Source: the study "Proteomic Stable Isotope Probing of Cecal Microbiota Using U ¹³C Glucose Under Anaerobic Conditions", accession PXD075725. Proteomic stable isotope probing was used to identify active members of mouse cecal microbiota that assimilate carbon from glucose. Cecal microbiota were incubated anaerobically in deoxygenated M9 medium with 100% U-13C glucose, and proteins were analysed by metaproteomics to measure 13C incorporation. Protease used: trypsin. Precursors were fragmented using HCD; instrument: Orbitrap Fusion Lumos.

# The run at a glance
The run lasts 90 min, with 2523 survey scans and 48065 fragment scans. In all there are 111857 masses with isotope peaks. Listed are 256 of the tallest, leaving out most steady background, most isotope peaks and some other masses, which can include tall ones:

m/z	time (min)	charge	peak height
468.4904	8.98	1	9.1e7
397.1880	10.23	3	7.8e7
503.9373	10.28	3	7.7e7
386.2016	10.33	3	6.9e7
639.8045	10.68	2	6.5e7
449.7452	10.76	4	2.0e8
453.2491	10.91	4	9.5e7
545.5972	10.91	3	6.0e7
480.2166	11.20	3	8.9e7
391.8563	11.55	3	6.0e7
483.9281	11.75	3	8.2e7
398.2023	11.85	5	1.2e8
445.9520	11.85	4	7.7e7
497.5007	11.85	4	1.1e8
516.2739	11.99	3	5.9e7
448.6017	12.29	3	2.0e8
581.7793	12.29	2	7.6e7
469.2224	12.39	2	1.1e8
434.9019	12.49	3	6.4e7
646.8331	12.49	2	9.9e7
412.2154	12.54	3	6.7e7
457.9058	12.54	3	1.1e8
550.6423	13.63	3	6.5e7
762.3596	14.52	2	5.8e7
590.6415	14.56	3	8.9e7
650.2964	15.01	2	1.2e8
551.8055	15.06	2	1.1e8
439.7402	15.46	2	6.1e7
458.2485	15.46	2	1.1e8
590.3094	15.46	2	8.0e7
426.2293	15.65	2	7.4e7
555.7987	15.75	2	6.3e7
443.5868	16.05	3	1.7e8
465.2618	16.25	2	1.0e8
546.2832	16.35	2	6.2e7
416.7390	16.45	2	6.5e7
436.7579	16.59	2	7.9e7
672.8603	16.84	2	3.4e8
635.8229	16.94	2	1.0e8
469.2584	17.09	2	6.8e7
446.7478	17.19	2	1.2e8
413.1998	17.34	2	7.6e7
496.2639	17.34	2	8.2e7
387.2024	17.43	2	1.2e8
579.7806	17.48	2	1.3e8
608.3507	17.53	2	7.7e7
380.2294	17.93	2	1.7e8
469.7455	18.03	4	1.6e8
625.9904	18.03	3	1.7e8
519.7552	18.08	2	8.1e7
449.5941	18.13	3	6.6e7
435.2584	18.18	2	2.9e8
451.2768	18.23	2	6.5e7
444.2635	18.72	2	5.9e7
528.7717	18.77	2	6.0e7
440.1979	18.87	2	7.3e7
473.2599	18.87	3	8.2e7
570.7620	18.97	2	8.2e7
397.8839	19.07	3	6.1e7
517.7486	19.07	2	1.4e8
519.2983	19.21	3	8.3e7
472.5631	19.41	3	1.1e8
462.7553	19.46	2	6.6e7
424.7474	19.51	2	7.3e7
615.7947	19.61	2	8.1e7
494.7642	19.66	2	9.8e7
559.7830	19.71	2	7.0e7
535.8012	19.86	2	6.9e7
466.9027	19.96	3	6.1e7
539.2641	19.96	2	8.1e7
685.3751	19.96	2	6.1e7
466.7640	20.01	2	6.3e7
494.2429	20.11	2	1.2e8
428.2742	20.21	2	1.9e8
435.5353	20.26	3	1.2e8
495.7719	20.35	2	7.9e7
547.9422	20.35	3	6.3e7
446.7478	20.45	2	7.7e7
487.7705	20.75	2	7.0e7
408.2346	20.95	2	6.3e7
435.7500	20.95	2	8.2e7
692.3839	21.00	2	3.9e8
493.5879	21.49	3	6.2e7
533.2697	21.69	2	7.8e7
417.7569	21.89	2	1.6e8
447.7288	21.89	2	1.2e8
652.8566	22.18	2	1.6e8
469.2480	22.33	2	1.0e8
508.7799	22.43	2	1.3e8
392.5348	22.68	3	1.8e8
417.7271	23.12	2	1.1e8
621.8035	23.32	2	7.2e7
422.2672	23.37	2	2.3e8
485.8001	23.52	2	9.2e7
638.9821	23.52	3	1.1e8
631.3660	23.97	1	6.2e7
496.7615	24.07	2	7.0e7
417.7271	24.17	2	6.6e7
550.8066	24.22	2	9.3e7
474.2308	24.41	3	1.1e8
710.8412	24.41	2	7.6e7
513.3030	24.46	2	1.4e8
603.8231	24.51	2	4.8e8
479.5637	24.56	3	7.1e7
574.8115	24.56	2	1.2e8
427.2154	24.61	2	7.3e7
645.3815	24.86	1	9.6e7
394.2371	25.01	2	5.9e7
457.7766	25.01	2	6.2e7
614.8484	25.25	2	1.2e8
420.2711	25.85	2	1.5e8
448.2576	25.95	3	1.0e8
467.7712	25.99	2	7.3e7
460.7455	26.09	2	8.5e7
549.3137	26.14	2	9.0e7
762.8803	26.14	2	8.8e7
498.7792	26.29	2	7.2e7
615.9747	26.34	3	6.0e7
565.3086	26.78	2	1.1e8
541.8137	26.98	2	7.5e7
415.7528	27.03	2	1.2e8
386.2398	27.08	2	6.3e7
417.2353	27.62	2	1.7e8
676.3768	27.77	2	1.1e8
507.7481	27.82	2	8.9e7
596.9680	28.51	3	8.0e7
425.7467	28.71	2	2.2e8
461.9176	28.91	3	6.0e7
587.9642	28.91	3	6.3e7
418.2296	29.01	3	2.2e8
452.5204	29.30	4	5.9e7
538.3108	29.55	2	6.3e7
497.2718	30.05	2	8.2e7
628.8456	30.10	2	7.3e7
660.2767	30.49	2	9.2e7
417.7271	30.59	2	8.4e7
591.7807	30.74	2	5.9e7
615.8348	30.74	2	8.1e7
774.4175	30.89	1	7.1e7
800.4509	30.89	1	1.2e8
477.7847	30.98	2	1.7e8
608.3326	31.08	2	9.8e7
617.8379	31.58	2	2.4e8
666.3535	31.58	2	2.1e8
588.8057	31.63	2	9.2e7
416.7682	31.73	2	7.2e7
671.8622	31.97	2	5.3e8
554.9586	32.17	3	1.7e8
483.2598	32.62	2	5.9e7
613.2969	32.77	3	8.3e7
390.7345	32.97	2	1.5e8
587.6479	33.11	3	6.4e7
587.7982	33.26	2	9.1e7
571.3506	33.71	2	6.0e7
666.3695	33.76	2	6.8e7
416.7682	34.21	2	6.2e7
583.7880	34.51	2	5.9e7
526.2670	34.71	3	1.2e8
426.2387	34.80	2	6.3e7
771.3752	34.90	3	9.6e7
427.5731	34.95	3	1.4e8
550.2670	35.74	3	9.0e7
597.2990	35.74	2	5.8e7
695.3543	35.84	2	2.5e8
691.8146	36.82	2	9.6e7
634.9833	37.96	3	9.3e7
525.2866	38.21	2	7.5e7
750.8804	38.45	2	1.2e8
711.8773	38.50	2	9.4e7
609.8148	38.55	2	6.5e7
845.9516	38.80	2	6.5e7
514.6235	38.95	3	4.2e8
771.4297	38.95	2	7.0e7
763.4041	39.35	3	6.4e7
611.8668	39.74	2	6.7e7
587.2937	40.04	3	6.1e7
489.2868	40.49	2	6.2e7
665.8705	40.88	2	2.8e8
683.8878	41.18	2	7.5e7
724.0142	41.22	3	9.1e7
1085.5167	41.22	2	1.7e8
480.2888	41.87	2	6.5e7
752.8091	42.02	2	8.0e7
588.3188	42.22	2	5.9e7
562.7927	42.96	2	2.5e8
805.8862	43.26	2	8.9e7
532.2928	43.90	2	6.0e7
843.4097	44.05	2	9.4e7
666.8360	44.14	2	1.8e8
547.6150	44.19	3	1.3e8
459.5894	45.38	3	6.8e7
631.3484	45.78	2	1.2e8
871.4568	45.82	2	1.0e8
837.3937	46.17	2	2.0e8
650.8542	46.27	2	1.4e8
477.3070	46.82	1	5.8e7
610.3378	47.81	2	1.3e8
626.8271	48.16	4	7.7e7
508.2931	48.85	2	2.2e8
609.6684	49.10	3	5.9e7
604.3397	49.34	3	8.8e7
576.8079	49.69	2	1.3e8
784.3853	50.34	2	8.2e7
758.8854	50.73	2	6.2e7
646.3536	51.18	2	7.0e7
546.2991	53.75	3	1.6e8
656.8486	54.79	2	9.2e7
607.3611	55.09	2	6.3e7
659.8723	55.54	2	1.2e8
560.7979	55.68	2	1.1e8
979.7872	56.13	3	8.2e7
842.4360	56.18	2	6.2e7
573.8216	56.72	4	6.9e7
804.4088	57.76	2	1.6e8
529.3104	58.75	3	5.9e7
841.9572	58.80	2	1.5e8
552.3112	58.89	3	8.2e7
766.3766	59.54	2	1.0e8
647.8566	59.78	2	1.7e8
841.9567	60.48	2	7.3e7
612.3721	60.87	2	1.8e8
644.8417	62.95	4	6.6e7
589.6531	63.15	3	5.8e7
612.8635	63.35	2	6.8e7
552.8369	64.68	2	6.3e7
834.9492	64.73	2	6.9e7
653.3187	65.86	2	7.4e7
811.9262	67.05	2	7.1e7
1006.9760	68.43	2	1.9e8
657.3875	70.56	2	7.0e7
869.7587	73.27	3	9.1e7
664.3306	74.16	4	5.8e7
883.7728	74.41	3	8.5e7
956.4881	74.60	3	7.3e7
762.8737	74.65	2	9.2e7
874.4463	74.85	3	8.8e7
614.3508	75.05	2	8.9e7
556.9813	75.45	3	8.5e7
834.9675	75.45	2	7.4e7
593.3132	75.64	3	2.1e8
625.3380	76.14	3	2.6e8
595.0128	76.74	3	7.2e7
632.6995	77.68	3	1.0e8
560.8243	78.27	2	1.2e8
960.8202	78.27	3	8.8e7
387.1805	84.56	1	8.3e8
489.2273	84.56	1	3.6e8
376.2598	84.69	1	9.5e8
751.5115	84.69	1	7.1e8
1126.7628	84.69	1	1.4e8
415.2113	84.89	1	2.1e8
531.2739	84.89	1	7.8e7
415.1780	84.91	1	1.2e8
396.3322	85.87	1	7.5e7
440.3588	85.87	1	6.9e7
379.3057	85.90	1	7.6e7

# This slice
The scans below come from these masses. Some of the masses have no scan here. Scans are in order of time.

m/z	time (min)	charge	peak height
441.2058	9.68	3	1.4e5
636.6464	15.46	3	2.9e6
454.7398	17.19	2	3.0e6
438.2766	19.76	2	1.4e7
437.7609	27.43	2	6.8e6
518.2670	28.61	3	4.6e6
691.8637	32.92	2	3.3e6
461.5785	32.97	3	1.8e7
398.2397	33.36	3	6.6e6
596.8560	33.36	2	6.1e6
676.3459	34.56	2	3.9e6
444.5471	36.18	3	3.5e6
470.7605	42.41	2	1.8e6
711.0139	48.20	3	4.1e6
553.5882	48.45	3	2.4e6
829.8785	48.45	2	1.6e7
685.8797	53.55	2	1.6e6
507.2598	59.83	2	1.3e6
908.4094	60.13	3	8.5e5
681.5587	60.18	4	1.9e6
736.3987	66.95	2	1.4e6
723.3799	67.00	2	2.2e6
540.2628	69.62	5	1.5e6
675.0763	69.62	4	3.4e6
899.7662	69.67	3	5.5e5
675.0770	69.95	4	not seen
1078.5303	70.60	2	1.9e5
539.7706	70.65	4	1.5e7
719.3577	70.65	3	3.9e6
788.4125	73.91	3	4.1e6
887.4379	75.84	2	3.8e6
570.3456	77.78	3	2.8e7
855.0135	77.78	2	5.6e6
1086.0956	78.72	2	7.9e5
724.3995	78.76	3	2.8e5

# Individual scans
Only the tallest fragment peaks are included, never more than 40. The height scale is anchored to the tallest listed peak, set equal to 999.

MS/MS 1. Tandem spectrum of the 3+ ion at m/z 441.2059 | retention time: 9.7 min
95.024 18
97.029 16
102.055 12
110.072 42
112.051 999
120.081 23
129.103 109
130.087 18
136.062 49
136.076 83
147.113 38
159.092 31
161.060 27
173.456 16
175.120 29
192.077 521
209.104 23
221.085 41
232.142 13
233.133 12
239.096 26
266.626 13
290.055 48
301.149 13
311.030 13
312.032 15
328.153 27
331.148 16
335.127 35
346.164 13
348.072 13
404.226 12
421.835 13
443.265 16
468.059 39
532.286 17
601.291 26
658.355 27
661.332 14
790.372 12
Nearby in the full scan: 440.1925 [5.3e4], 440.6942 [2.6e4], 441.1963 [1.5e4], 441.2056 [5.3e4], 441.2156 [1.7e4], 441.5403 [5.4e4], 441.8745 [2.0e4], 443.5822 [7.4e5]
Identified fragments:
175.120: y1+
404.226: y3+
532.286: y4+
661.332: y5+
790.372: y6+
209.104: b2+
346.164: b3+
266.626: b4++
331.148: b5++
328.153: b3-H2O+
102.055: Imm-E
110.072: Imm-H
159.092: Imm-W
ID: HAHWEEQTQR (90%)

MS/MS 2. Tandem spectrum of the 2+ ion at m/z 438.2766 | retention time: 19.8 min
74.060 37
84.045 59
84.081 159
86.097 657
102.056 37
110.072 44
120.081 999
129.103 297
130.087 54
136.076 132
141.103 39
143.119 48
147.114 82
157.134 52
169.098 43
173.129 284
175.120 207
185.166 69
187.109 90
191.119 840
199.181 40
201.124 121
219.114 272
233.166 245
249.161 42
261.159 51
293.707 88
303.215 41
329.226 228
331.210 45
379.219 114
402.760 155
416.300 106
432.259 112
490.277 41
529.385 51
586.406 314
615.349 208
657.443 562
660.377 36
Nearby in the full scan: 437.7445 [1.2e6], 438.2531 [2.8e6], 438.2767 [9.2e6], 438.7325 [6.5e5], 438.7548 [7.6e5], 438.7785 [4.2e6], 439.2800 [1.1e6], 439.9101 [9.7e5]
Identified fragments:
175.120: y1+
303.215: y2+
416.300: y3+
529.385: y4+
586.406: y5+
293.707: y5++
657.443: y6+
329.226: y6++
402.760: y7++
219.114: b2+
191.119: a2+
84.081: Imm-K-NH3
86.097: Imm-L/I
120.081: Imm-F
ID: AFAGLLKR (99%)

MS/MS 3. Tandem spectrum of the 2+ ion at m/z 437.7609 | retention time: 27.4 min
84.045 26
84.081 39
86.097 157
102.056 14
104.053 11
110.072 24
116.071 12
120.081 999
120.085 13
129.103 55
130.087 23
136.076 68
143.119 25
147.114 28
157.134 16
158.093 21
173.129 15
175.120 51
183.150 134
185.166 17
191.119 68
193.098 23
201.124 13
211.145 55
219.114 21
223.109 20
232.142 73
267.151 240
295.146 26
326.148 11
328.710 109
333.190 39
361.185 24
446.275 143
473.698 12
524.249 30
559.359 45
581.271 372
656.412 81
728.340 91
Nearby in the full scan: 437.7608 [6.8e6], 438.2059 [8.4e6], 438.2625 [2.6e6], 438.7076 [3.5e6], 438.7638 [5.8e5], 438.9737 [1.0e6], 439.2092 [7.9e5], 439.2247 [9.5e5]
Identified fragments:
175.120: y1+
333.190: y3+
446.275: y4+
559.359: y5+
656.412: y6+
328.710: y6++
219.114: b2+
158.093: y1-NH3+
191.119: a2+
183.150: PI-CO internal
211.145: PI internal
86.097: Imm-L/I
120.081: Imm-F
ID: FAPIIGTR (98%)

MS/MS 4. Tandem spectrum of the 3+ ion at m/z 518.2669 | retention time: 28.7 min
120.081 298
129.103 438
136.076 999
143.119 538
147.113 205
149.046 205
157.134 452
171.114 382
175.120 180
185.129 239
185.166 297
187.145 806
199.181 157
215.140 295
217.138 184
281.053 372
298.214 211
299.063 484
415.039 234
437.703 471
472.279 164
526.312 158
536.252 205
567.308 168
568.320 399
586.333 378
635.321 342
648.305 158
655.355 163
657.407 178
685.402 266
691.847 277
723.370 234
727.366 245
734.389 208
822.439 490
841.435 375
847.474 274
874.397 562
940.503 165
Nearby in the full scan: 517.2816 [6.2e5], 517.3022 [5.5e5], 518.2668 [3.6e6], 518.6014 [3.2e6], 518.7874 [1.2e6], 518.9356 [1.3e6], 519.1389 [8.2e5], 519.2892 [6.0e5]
Identified fragments:
175.120: y1+
526.312: y4+
655.355: y5+
841.435: y6+
940.503: y7+
691.847: y11++
727.366: y12++
171.114: b2+
143.119: a2+
ID: VAANQEVWEHTLR (99%)

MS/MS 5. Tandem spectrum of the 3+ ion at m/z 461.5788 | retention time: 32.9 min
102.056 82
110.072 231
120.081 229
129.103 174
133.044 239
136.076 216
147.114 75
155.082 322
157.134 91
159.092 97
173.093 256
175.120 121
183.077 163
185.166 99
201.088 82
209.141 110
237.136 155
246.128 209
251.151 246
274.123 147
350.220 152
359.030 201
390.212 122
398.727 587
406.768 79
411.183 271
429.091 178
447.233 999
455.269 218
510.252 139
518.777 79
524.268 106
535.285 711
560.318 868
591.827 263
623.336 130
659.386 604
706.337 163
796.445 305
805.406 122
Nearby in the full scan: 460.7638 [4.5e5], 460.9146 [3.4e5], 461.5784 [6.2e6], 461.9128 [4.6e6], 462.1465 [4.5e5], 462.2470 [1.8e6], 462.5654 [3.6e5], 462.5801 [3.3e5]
Identified fragments:
175.120: y1+
390.212: y4+
447.233: y5+
560.318: y6+
659.386: y7+
796.445: y8+
398.727: y8++
455.269: y9++
535.285: y10++
591.827: y11++
201.088: b2+
183.077: b2-H2O+
706.337: b6-H2O+
805.406: b7-H2O+
102.056: a1+
173.093: a2+
209.141: HV-CO internal
237.136: HV internal
246.128: LC(cam)-CO internal
251.151: IH internal
274.123: LC(cam) internal
350.220: IHV internal
411.183: C(cam)IH internal
510.252: C(cam)IHV internal
524.268: LC(cam)IH internal
110.072: Imm-H
133.044: Imm-C(cam)
ID: EALC(cam)IHVLGGTGR (99%)

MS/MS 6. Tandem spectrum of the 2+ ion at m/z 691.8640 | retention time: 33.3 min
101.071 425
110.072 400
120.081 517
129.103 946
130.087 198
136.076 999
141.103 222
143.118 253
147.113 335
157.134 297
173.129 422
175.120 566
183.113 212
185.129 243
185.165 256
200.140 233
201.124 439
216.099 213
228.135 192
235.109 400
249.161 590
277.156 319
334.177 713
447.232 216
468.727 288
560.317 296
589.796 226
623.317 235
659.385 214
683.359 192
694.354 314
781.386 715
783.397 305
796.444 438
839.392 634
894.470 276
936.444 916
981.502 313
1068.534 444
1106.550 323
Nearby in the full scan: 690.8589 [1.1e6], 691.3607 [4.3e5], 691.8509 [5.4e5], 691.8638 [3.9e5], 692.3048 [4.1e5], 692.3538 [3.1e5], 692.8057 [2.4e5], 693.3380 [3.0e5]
Same neutral mass as scan 5, at another charge and at about the same time. The peaks in common include scan 5's y1+, y5+, y6+, y7+ and y8+.
Identified fragments:
175.120: y1+
447.232: y5+
560.317: y6+
659.385: y7+
796.444: y8+
683.359: parent-NH3++
110.072: Imm-H
ID: EALC(cam)IHVLGGTGR (90%)
Likely co-fragmented peptide: LAQSSLSAATFER, charge 2, m/z 690.86; its peaks: b2+ 185.129, y5+ 623.317, y6+ 694.354, y7+ 781.386, y8+ 894.470, y9+ 981.502, y10+ 1068.534

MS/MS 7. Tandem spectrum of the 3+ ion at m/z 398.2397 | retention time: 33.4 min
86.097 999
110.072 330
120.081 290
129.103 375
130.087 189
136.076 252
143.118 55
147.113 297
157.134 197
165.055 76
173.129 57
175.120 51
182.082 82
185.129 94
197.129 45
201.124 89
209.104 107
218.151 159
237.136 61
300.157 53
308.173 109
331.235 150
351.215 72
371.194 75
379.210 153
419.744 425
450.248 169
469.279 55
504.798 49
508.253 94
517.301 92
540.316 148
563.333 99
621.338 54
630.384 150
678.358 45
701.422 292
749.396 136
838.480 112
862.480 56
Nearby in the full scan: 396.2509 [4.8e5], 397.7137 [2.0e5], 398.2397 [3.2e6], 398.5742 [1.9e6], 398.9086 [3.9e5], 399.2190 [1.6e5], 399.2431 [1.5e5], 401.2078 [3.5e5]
Identified fragments:
147.113: y1+
218.151: y2+
331.235: y3+
517.301: y5+
630.384: y6+
701.422: y7+
351.215: y7++
838.480: y8+
419.744: y8++
469.279: y9++
504.798: y10++
540.316: y11++
185.129: b2+
563.333: b6+
862.480: b9+
129.103: y1-H2O+
130.087: y1-NH3+
201.124: y2-NH3+
157.134: a2+
209.104: HA internal
237.136: VH internal
300.157: IAD internal
308.173: AVH internal
371.194: AIAD internal
379.210: AAVH internal
86.097: Imm-L/I
110.072: Imm-H
ID: IAAVHAIADLAK (99%)

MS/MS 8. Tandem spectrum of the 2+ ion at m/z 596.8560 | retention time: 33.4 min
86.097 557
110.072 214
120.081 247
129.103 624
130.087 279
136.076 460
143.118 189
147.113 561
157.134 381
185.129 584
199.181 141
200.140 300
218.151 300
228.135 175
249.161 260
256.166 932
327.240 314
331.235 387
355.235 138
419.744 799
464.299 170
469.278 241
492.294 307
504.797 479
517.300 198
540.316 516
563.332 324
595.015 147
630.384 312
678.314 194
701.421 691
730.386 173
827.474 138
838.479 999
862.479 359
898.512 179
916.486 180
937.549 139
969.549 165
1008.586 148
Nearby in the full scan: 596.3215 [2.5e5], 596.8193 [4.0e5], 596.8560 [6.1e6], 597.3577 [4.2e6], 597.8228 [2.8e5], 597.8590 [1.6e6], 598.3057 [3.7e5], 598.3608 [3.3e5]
Same neutral mass as scan 7, at another charge and at about the same time. Shared peaks include scan 7's y5+, y6+, y7+, y8+, y8++, y9++, y10++ and y11++.
Identified fragments:
147.113: y1+
218.151: y2+
331.235: y3+
517.300: y5+
630.384: y6+
701.421: y7+
838.479: y8+
419.744: y8++
937.549: y9+
469.278: y9++
1008.586: y10+
504.797: y10++
540.316: y11++
185.129: b2+
256.166: b3+
355.235: b4+
492.294: b5+
563.332: b6+
862.479: b9+
129.103: y1-H2O+
130.087: y1-NH3+
200.140: y2-H2O+
157.134: a2+
327.240: a4+
464.299: a5+
86.097: Imm-L/I
110.072: Imm-H
ID: IAAVHAIADLAK (99%)

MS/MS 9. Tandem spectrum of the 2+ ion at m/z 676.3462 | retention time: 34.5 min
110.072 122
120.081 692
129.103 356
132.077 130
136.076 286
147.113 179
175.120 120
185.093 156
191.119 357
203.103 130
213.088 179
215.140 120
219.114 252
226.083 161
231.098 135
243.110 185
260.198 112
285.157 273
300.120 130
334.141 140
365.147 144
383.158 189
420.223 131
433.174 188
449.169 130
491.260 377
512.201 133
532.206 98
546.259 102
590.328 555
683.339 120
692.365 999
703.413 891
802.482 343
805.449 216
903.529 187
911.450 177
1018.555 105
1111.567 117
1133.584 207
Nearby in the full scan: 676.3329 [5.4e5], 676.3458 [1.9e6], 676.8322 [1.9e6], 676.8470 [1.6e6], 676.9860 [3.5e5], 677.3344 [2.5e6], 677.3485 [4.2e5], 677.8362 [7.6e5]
Identified fragments:
175.120: y1+
420.223: y4+
491.260: y5+
590.328: y6+
703.413: y7+
802.482: y8+
903.529: y9+
1018.555: y10+
1133.584: y11+
219.114: b2+
334.141: b3+
449.169: b4+
532.206: b5-H2O+
191.119: a2+
120.081: Imm-F
ID: FADDTVIVATSGR (99%)

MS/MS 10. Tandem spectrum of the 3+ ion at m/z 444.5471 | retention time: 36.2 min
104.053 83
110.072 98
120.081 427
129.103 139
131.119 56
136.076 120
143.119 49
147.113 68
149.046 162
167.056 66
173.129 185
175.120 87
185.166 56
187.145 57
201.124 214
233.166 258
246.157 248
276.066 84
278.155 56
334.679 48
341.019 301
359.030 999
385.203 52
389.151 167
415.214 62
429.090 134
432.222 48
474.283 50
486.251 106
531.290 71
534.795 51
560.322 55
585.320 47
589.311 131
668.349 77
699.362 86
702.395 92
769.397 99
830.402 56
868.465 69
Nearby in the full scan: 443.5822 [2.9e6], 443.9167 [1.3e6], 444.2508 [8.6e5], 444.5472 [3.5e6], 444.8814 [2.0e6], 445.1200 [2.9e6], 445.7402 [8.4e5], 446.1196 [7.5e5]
Identified fragments:
147.113: y1+
278.155: y2+
415.214: y3+
486.251: y4+
585.320: y5+
699.362: y6+
830.402: y7+
389.151: b3+
129.103: y1-H2O+
104.053: Imm-M
110.072: Imm-H
ID: LC(cam)DLMNVAHMK (99%)
Likely co-fragmented peptide: FISIVTHVADAR, charge 3, m/z 443.58; its peaks: y1+ 175.120, y2+ 246.157, y4+ 432.222, y5+ 531.290, y6+ 668.349, y7+ 769.397, y8+ 868.465

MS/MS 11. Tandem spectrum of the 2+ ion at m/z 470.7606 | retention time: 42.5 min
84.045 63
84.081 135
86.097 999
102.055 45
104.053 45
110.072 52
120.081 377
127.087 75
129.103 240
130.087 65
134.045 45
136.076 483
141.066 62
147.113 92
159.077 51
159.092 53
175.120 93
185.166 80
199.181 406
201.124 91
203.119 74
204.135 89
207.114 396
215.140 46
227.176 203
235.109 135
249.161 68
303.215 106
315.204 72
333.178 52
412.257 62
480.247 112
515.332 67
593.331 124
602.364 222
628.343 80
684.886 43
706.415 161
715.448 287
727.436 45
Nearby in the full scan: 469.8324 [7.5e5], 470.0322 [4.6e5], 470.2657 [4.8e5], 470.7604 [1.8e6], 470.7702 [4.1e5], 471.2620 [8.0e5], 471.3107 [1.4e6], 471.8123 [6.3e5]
Identified fragments:
147.113: y1+
204.135: y2+
333.178: y3+
480.247: y4+
593.331: y5+
706.415: y6+
235.109: b2+
129.103: y1-H2O+
130.087: y1-NH3+
207.114: a2+
199.181: LL-CO internal
227.176: LL internal
84.045: Imm-E-H2O
84.081: Imm-K-NH3
86.097: Imm-L/I
102.055: Imm-E
120.081: Imm-F
136.076: Imm-Y
ID: AYLLFEGK (99%)

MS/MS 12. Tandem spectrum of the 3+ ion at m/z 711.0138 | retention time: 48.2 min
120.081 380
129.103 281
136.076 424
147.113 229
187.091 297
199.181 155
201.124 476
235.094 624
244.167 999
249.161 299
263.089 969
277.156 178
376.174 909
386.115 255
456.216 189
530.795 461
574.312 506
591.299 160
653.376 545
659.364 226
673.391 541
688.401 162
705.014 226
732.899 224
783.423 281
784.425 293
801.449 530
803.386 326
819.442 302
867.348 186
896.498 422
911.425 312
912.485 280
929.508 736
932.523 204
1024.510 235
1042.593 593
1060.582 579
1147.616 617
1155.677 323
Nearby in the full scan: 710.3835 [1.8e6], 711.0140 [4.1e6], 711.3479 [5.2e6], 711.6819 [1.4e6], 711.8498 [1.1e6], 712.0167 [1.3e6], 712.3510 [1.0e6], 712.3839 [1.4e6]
Identified fragments:
147.113: y1+
1060.582: y9+
530.795: y9++
1147.616: y10+
574.312: y10++
659.364: y12++
732.899: y13++
783.423: y14++
129.103: y1-H2O+
386.115: b3-NH3+
867.348: b7-H2O+
705.014: parent-H2O+++
120.081: Imm-F
136.076: Imm-Y
ID: QNC(cam)YTFAVSPDANKFQIK (90%)

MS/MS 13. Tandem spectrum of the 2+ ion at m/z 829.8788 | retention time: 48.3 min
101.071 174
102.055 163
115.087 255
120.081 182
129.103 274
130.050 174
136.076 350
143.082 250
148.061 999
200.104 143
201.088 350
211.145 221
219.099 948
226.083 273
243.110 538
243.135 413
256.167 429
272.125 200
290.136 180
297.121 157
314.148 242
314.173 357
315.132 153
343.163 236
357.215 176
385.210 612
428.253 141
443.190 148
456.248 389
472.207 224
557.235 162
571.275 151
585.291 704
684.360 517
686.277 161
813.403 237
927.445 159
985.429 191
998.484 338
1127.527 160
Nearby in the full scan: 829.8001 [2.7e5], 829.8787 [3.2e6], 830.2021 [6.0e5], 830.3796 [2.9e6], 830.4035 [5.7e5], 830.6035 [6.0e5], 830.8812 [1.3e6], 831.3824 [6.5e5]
Identified fragments:
148.061: y1+
219.099: y2+
290.136: y3+
143.082: b2+
256.167: b3+
385.210: b4+
456.248: b5+
585.291: b6+
684.360: b7+
813.403: b8+
927.445: b9+
998.484: b10+
1127.527: b11+
130.050: y1-H2O+
201.088: y2-H2O+
272.125: y3-H2O+
115.087: a2+
357.215: a4+
428.253: a5+
200.104: QA internal
243.110: NQ internal
243.135: LE internal
297.121: ENA-H2O internal
314.148: NQA internal
314.173: ALE internal
315.132: ENA internal
343.163: VEN internal
443.190: AENQ internal
472.207: EVEN internal
101.071: Imm-Q
102.055: Imm-E
ID: AALEAEVENAENQAAE (99%)

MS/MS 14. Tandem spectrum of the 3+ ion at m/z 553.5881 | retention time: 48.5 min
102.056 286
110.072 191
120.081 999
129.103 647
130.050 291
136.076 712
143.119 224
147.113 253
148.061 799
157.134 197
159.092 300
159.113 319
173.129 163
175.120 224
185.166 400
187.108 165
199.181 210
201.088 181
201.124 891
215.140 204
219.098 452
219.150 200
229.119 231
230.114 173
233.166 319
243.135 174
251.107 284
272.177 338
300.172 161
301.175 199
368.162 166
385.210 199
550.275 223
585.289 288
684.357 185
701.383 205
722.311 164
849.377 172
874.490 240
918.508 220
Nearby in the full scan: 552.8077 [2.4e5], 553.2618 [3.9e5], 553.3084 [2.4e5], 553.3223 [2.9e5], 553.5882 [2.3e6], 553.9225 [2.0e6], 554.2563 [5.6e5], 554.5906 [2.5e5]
The same neutral mass as scan 13, at another charge and at about the same time. Shared peaks include that scan's b4+, b6+, b7+, y1+ and y2+.
Identified fragments:
148.061: y1+
219.098: y2+
385.210: b4+
585.289: b6+
684.357: b7+
130.050: y1-H2O+
201.088: y2-H2O+
102.056: Imm-E
ID: AALEAEVENAENQAAE (90%)

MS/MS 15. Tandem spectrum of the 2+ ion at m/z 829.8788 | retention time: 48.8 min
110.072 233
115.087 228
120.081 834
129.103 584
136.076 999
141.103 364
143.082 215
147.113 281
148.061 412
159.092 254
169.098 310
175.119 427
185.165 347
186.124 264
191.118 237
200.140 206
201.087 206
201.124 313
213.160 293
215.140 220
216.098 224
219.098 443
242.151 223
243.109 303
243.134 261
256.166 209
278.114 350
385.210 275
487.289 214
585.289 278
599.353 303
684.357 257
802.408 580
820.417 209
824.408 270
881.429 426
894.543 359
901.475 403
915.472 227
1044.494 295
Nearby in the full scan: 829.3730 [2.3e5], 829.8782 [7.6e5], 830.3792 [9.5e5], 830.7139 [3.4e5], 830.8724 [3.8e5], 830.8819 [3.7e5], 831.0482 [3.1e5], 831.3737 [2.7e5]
The same precursor as scan 13 and at about the same time. The peaks in common include that scan's b2+, b3+, b4+, b6+, b7+, y1+ and y2+.
Identified fragments:
148.061: y1+
219.098: y2+
143.082: b2+
256.166: b3+
385.210: b4+
585.289: b6+
684.357: b7+
201.087: y2-H2O+
115.087: a2+
ID: AALEAEVENAENQAAE (90%)

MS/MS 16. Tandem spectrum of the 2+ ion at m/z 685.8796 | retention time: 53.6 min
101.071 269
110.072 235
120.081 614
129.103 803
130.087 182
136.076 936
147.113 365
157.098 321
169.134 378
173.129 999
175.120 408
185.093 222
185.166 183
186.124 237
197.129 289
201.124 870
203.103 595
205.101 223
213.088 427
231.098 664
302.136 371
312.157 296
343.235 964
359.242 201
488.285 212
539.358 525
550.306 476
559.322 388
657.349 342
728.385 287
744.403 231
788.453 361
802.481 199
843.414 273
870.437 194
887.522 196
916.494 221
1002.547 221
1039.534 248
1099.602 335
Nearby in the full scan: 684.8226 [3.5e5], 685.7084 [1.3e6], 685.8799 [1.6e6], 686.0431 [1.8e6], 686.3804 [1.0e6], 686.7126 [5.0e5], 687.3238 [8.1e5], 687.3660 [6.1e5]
Identified fragments:
147.113: y1+
887.522: y8+
1002.547: y9+
1099.602: y10+
550.306: y10++
201.124: b2+
129.103: y1-H2O+
130.087: y1-NH3+
173.129: a2+
101.071: Imm-Q
ID: LSAPDTLTQISPK (90%)

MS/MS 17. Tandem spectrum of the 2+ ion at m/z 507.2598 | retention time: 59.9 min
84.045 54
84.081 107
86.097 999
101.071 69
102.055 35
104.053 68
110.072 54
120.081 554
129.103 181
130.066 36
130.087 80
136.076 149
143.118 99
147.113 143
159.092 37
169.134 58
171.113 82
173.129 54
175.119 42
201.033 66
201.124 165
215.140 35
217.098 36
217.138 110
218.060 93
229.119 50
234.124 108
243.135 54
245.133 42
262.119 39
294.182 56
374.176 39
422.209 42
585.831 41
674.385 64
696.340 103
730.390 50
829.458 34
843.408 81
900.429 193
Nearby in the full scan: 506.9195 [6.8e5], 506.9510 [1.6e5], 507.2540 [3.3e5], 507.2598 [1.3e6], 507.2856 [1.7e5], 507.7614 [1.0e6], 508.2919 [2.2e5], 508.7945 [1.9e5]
Identified fragments:
147.113: y1+
294.182: y2+
696.340: y5+
843.408: y6+
422.209: y6++
900.429: y7+
171.113: b2+
129.103: y1-H2O+
130.087: y1-NH3+
143.118: a2+
215.140: EL-CO internal
243.135: EL internal
84.045: Imm-E-H2O
84.081: Imm-K-NH3
86.097: Imm-L/I
102.055: Imm-E
120.081: Imm-F
ID: LGFC(cam)ELFK (99%)

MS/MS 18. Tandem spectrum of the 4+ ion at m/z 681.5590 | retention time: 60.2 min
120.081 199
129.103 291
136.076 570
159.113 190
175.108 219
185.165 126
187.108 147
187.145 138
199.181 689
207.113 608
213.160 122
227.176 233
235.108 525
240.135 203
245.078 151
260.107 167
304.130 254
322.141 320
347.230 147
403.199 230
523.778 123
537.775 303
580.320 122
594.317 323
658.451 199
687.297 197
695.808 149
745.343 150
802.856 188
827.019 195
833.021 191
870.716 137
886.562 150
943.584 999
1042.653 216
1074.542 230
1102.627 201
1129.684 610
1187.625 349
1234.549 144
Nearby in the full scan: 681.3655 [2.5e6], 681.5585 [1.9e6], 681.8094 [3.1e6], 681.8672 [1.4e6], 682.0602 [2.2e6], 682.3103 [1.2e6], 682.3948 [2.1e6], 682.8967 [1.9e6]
Identified fragments:
695.808: y11++
745.343: y12++
802.856: y13++
833.021: y20+++
870.716: y21+++
227.176: b2+
1234.549: b10+
245.078: y2-H2O+
687.297: y11-NH3++
199.181: a2+
120.081: Imm-F
ID: LLEKFEDDEDVQNVFHNMKEED (60%)
Likely co-fragmented peptide: YASVGDIIVVTVK, charge 2, m/z 682.39; its peaks: b2+ 235.108, b3+ 322.141, y3+ 347.230, y6+ 658.451, y8+ 886.562, y9+ 943.584, y10+ 1042.653, y11+ 1129.684

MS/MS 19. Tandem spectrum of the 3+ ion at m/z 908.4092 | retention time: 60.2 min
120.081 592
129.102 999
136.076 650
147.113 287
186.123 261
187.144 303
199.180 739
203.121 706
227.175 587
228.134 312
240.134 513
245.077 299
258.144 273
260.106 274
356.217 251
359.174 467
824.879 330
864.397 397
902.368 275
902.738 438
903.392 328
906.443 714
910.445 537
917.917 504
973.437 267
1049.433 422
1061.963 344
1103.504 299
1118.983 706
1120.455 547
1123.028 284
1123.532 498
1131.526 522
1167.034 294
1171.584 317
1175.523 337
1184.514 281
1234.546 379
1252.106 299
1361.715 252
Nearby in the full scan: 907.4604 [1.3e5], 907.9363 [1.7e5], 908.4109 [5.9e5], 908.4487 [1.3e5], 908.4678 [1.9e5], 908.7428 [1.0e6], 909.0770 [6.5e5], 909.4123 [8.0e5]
Identified fragments:
902.368: y7+
1049.433: y8+
1120.455: y18++
1184.514: y19++
227.175: b2+
356.217: b3+
1234.546: b10+
245.077: y2-H2O+
199.180: a2+
902.738: parent-NH3+++
120.081: Imm-F
ID: LLEKFEDDEDVQNVFHNMKEED (90%)

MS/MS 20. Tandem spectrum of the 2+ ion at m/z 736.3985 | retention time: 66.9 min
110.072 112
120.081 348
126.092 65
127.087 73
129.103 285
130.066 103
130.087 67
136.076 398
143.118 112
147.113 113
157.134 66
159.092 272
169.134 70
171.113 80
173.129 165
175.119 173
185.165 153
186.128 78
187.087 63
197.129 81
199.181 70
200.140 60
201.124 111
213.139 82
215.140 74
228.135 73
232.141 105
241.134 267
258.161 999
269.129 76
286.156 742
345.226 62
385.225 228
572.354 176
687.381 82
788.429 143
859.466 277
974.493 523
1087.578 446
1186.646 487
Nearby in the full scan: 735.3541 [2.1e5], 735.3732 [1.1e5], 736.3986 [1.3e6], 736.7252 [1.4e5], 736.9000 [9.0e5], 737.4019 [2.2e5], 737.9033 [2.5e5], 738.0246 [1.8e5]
Identified fragments:
175.119: y1+
232.141: y2+
345.226: y3+
572.354: y5+
687.381: y6+
788.429: y7+
859.466: y8+
974.493: y9+
1087.578: y10+
1186.646: y11+
286.156: b2+
385.225: b3+
258.161: a2+
143.118: LG-CO internal
171.113: LG internal
200.140: QV-CO internal
228.135: QV internal
159.092: Imm-W
ID: WVVIDATDQVLGR (99%)

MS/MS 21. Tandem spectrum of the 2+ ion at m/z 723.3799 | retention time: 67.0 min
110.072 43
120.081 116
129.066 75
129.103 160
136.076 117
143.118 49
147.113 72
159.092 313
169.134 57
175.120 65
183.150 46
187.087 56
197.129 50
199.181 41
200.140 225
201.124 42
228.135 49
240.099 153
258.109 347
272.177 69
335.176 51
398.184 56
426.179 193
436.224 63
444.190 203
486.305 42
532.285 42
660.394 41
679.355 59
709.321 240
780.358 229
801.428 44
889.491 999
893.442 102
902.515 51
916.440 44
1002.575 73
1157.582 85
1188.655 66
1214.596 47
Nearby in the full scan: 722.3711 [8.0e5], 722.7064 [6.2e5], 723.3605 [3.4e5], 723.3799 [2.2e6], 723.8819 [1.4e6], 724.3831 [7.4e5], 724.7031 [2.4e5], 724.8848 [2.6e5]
Identified fragments:
175.120: y1+
532.285: y5+
679.355: y6+
889.491: y8+
1002.575: y9+
1188.655: y10+
258.109: b2+
444.190: b3+
240.099: b2-H2O+
426.179: b3-H2O+
120.081: Imm-F
159.092: Imm-W
ID: EQWIPLFTAQGR (99%)

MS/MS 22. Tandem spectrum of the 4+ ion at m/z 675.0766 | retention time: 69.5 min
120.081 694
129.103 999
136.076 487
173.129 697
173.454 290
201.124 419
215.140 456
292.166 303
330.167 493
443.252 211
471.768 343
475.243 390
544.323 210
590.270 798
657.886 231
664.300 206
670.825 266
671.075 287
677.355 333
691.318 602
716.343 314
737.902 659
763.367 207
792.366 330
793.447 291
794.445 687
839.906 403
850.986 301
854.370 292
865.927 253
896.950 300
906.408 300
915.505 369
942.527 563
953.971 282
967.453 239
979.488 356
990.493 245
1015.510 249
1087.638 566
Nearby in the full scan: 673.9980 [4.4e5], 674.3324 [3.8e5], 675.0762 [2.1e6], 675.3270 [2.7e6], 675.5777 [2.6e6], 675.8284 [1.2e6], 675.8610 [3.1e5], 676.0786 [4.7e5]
Identified fragments:
475.243: y3+
590.270: y4+
691.318: y5+
792.366: y6+
906.408: y7+
716.343: y11++
865.927: y13++
979.488: y16++
292.166: b2+
854.370: b8+
967.453: b9+
839.906: b14++
670.825: parent-NH3++++
120.081: Imm-F
136.076: Imm-Y
671.075: parent-NH3++++ 13C
ID: YKDDFAGGIWIHQFLNTTDYHR (99%)

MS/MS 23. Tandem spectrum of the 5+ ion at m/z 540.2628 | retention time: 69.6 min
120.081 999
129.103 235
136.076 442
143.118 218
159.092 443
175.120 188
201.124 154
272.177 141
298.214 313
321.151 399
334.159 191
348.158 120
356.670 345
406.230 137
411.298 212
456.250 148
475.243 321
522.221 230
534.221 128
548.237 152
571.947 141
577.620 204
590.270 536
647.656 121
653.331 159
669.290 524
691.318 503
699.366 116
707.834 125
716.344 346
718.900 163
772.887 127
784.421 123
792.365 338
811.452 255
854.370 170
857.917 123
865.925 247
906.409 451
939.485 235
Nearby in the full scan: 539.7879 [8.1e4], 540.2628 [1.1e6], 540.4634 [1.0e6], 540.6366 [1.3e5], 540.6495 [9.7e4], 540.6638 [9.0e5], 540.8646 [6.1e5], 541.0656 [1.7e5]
Same neutral mass as scan 22, in a different charge state and at about the same time. Recurring here: that scan's b8+, y3+, y4+, y5+, y6+, y7+, y11++ and y13++.
Identified fragments:
175.120: y1+
475.243: y3+
590.270: y4+
691.318: y5+
792.365: y6+
906.409: y7+
716.344: y11++
772.887: y12++
865.925: y13++
577.620: y13+++
653.331: y16+++
522.221: b4+
669.290: b5+
854.370: b8+
707.834: y11-NH3++
120.081: Imm-F
136.076: Imm-Y
159.092: Imm-W
ID: YKDDFAGGIWIHQFLNTTDYHR (99%)

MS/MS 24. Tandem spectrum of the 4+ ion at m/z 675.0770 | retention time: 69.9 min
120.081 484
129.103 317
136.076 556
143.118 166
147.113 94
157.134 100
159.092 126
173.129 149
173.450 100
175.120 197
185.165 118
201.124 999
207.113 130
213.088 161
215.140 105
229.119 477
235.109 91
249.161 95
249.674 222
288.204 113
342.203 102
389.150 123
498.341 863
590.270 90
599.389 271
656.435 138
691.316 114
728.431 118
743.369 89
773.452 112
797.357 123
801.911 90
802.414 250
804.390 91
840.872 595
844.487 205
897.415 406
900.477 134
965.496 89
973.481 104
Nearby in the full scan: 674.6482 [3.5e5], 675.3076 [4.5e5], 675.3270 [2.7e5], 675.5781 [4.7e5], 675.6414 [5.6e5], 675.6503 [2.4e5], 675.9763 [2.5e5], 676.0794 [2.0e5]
The same neutral mass as scan 23, at another charge and at about the same time. Recurring here: that scan's y1+, y4+ and y5+.
Identified fragments:
175.120: y1+
590.270: y4+
691.316: y5+
797.357: b7+
120.081: Imm-F
136.076: Imm-Y
159.092: Imm-W
ID: YKDDFAGGIWIHQFLNTTDYHR (60%)

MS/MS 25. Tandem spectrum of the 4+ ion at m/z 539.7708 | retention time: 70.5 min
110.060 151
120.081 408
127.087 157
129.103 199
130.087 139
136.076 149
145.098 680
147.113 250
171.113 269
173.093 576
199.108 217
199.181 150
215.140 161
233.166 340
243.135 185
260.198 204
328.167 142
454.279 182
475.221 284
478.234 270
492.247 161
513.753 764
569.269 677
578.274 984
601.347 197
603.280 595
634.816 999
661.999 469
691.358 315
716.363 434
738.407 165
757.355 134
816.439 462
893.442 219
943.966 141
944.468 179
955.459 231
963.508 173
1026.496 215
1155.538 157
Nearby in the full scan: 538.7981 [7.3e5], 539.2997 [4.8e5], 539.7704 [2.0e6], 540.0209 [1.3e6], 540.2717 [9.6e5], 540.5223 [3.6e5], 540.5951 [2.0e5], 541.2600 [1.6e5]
Identified fragments:
147.113: y1+
260.198: y2+
454.279: y4+
601.347: y5+
738.407: y6+
955.459: y8+
478.234: y8++
1026.496: y9+
513.753: y9++
1155.538: y10+
578.274: y10++
634.816: y11++
691.358: y12++
893.442: y15++
943.966: y16++
661.999: y17+++
173.093: b2+
129.103: y1-H2O+
130.087: y1-NH3+
569.269: y10-H2O++
757.355: b7-H2O+
145.098: a2+
171.113: TP-CO internal
199.108: TP internal
215.140: LE-CO internal
243.135: LE internal
475.221: PTFE internal
603.280: PTFEQ internal
716.363: PTFEQL internal
120.081: Imm-F
944.468: y16++ 13C
ID: ATPTFEQLLEAGC(cam)HFGHLK (99%)

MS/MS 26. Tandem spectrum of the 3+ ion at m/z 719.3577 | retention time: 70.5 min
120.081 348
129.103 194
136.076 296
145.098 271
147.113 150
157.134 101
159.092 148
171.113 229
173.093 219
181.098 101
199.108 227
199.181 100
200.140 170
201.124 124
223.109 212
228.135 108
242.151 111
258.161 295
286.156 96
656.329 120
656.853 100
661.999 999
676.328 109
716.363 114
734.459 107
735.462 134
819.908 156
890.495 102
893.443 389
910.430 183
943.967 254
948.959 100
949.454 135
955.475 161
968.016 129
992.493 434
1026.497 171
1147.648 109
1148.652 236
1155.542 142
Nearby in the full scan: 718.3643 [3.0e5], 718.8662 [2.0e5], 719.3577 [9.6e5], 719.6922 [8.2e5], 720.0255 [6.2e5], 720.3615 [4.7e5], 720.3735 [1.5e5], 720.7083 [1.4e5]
The same neutral mass as scan 25, at another charge and at about the same time. Shared peaks include scan 25's b2+, y1+, y9+, y10+, y15++, y16++ and y17+++.
Identified fragments:
147.113: y1+
1026.497: y9+
1155.542: y10+
819.908: y14++
893.443: y15++
943.967: y16++
992.493: y17++
661.999: y17+++
173.093: b2+
129.103: y1-H2O+
145.098: a2+
242.151: a3+
716.363: PTFEQL internal
120.081: Imm-F
ID: ATPTFEQLLEAGC(cam)HFGHLK (90%)

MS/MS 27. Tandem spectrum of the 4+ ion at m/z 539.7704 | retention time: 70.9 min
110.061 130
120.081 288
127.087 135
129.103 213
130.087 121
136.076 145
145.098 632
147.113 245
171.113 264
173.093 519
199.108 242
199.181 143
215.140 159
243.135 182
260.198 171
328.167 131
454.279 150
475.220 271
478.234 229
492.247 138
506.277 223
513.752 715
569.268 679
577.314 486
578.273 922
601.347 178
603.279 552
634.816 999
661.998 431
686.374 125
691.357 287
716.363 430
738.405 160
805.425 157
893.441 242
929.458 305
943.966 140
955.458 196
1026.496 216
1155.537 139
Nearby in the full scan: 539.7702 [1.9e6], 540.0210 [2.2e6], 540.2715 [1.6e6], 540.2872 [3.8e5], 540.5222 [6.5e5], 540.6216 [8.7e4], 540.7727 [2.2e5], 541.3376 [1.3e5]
The same neutral mass as scan 26, in a different charge state and at about the same time. Shared peaks include scan 26's b2+, y1+, y9+, y10+, y15++, y16++ and y17+++.
Identified fragments:
147.113: y1+
260.198: y2+
454.279: y4+
601.347: y5+
738.405: y6+
955.458: y8+
478.234: y8++
1026.496: y9+
513.752: y9++
1155.537: y10+
578.273: y10++
634.816: y11++
691.357: y12++
893.441: y15++
943.966: y16++
661.998: y17+++
173.093: b2+
129.103: y1-H2O+
130.087: y1-NH3+
569.268: y10-H2O++
145.098: a2+
171.113: TP-CO internal
199.108: TP internal
215.140: LE-CO internal
243.135: LE internal
475.220: PTFE internal
603.279: PTFEQ internal
716.363: PTFEQL internal
120.081: Imm-F
ID: ATPTFEQLLEAGC(cam)HFGHLK (99%)

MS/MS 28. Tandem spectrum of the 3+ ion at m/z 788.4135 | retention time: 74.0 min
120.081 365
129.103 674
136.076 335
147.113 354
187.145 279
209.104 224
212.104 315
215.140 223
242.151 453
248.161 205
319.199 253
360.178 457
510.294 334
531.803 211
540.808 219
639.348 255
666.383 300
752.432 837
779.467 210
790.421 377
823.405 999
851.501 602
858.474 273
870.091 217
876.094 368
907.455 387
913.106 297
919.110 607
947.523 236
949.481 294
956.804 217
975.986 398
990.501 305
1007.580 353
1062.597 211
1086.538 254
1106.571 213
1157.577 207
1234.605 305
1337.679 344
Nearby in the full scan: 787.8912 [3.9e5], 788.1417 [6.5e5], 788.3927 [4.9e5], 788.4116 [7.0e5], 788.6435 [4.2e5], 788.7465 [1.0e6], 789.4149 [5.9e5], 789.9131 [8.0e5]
Identified fragments: no ion series assigned
ID: none found

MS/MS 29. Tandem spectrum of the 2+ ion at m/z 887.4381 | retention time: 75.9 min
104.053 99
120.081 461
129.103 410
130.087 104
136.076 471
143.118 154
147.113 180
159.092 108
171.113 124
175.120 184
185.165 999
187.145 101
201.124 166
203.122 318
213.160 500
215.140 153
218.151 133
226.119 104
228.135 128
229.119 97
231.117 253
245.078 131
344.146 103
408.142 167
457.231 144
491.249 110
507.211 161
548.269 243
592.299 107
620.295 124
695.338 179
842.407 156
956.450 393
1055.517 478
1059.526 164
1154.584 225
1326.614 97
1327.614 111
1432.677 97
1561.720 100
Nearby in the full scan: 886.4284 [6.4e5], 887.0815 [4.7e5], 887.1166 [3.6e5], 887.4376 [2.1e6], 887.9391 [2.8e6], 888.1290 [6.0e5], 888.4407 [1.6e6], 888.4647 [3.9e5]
Identified fragments:
218.151: y2+
491.249: y5+
548.269: y6+
695.338: y7+
842.407: y8+
956.450: y9+
1055.517: y10+
1154.584: y11+
1432.677: y13+
1561.720: y14+
213.160: b2+
457.231: b4+
620.295: b5+
201.124: y2-NH3+
185.165: a2+
592.299: a5+
229.119: VE internal
245.078: ED internal
344.146: VED internal
408.142: EDY internal
507.211: VEDY internal
120.081: Imm-F
136.076: Imm-Y
ID: LVEDYVVNFFGSADKA (99%)

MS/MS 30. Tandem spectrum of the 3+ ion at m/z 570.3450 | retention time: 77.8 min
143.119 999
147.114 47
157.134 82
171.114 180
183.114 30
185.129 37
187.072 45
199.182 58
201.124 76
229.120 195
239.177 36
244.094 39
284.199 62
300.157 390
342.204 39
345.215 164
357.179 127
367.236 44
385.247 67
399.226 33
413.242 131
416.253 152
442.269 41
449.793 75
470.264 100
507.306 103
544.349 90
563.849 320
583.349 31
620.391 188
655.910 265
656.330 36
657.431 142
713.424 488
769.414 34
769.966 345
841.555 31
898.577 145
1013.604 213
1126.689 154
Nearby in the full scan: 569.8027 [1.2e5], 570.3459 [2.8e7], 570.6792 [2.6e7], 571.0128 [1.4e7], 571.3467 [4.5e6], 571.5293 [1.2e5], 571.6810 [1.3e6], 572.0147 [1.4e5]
Identified fragments:
147.114: y1+
345.215: y3+
416.253: y4+
544.349: y5+
657.431: y6+
841.555: y8+
898.577: y9+
449.793: y9++
1013.604: y10+
507.306: y10++
1126.689: y11+
563.849: y11++
620.391: y12++
655.910: y13++
713.424: y14++
769.966: y15++
171.114: b2+
284.199: b3+
399.226: b4+
470.264: b5+
583.349: b6+
143.119: a2+
442.269: a5+
157.134: AI-CO internal
185.129: AI internal
187.072: DA internal
201.124: ID-CO internal
229.120: ID internal
244.094: DGA internal
300.157: IDA internal
342.204: IID internal
357.179: LDGA internal
413.242: IIDA internal
ID: GIIDAILDGAILKAPTK (99%)

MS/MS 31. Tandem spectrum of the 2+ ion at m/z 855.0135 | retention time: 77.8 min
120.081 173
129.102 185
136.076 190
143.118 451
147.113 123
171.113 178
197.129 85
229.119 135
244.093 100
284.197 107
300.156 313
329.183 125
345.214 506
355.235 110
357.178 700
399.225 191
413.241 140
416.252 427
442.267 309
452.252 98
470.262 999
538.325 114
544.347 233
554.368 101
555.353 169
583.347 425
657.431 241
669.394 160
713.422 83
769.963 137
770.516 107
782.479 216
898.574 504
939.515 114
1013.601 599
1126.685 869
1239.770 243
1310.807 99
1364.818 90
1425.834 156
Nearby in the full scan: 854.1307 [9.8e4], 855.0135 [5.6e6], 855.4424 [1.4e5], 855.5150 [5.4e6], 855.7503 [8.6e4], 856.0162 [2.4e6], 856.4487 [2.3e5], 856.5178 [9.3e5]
Same neutral mass as scan 30, at another charge and at about the same time. The peaks in common include scan 30's y4+, y5+, y6+, y9+, y10+, y11+, y14++ and y15++.
Identified fragments:
147.113: y1+
345.214: y3+
416.252: y4+
544.347: y5+
657.431: y6+
770.516: y7+
898.574: y9+
1013.601: y10+
1126.685: y11+
1239.770: y12+
1310.807: y13+
1425.834: y14+
713.422: y14++
769.963: y15++
171.113: b2+
284.197: b3+
399.225: b4+
470.262: b5+
583.347: b6+
939.515: b10+
1364.818: b14+
129.102: y1-H2O+
452.252: b5-H2O+
143.118: a2+
442.267: a5+
555.353: a6+
229.119: ID internal
244.093: DGA internal
300.156: IDA internal
355.235: GAIL internal
357.178: LDGA internal
413.241: IIDA internal
ID: GIIDAILDGAILKAPTK (99%)

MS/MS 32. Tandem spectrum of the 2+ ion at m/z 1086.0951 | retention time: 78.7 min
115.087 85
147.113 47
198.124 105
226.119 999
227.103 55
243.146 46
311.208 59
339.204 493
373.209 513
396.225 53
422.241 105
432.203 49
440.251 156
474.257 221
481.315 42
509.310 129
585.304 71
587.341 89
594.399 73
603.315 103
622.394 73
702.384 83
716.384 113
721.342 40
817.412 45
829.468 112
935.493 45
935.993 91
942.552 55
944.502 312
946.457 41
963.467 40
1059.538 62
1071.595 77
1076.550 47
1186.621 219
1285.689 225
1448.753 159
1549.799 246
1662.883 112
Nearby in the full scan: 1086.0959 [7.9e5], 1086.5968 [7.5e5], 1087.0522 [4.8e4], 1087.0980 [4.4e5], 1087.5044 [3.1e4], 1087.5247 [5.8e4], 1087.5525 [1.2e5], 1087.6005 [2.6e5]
Identified fragments:
147.113: y1+
373.209: y3+
474.257: y4+
587.341: y5+
716.384: y6+
829.468: y7+
942.552: y8+
1071.595: y9+
1186.621: y10+
1285.689: y11+
1448.753: y12+
1549.799: y13+
1662.883: y14+
944.502: y16++
509.310: b5+
622.394: b6+
585.304: y10-NH3++
935.493: y16-H2O++
935.993: y16-NH3++
481.315: a5+
594.399: a6+
198.124: PQ-CO internal
226.119: PQ internal
227.103: PE internal
339.204: IPQ internal
396.225: GIPQ internal
440.251: PQIT internal
603.315: PQITY internal
702.384: PQITYV internal
ID: LGIPQITYVDEILELTPEK (99%)

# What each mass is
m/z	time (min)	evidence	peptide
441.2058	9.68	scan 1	HAHWEEQTQR
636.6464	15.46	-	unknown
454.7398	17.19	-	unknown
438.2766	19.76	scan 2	AFAGLLKR
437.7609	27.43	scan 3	FAPIIGTR
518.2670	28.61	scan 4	VAANQEVWEHTLR
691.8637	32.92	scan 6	EALC(cam)IHVLGGTGR
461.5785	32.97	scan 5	EALC(cam)IHVLGGTGR
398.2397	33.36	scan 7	IAAVHAIADLAK
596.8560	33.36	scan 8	IAAVHAIADLAK
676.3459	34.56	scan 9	FADDTVIVATSGR
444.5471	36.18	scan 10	LC(cam)DLMNVAHMK
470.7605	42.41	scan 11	AYLLFEGK
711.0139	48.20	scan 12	QNC(cam)YTFAVSPDANKFQIK
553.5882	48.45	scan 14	AALEAEVENAENQAAE
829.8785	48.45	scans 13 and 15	AALEAEVENAENQAAE
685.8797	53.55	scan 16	LSAPDTLTQISPK
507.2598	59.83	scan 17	LGFC(cam)ELFK
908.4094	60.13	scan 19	LLEKFEDDEDVQNVFHNMKEED
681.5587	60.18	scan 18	LLEKFEDDEDVQNVFHNMKEED (uncertain)
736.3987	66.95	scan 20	WVVIDATDQVLGR
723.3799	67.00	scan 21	EQWIPLFTAQGR
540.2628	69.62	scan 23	YKDDFAGGIWIHQFLNTTDYHR
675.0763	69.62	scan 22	YKDDFAGGIWIHQFLNTTDYHR
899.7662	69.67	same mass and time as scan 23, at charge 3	YKDDFAGGIWIHQFLNTTDYHR
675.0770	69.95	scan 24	YKDDFAGGIWIHQFLNTTDYHR (uncertain)
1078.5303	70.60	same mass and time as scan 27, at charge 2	ATPTFEQLLEAGC(cam)HFGHLK
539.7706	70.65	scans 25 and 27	ATPTFEQLLEAGC(cam)HFGHLK
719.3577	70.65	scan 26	ATPTFEQLLEAGC(cam)HFGHLK
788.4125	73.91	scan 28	unknown
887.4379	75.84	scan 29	LVEDYVVNFFGSADKA
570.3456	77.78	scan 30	GIIDAILDGAILKAPTK
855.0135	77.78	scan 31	GIIDAILDGAILKAPTK
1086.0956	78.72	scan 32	LGIPQITYVDEILELTPEK
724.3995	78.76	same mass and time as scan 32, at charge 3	LGIPQITYVDEILELTPEK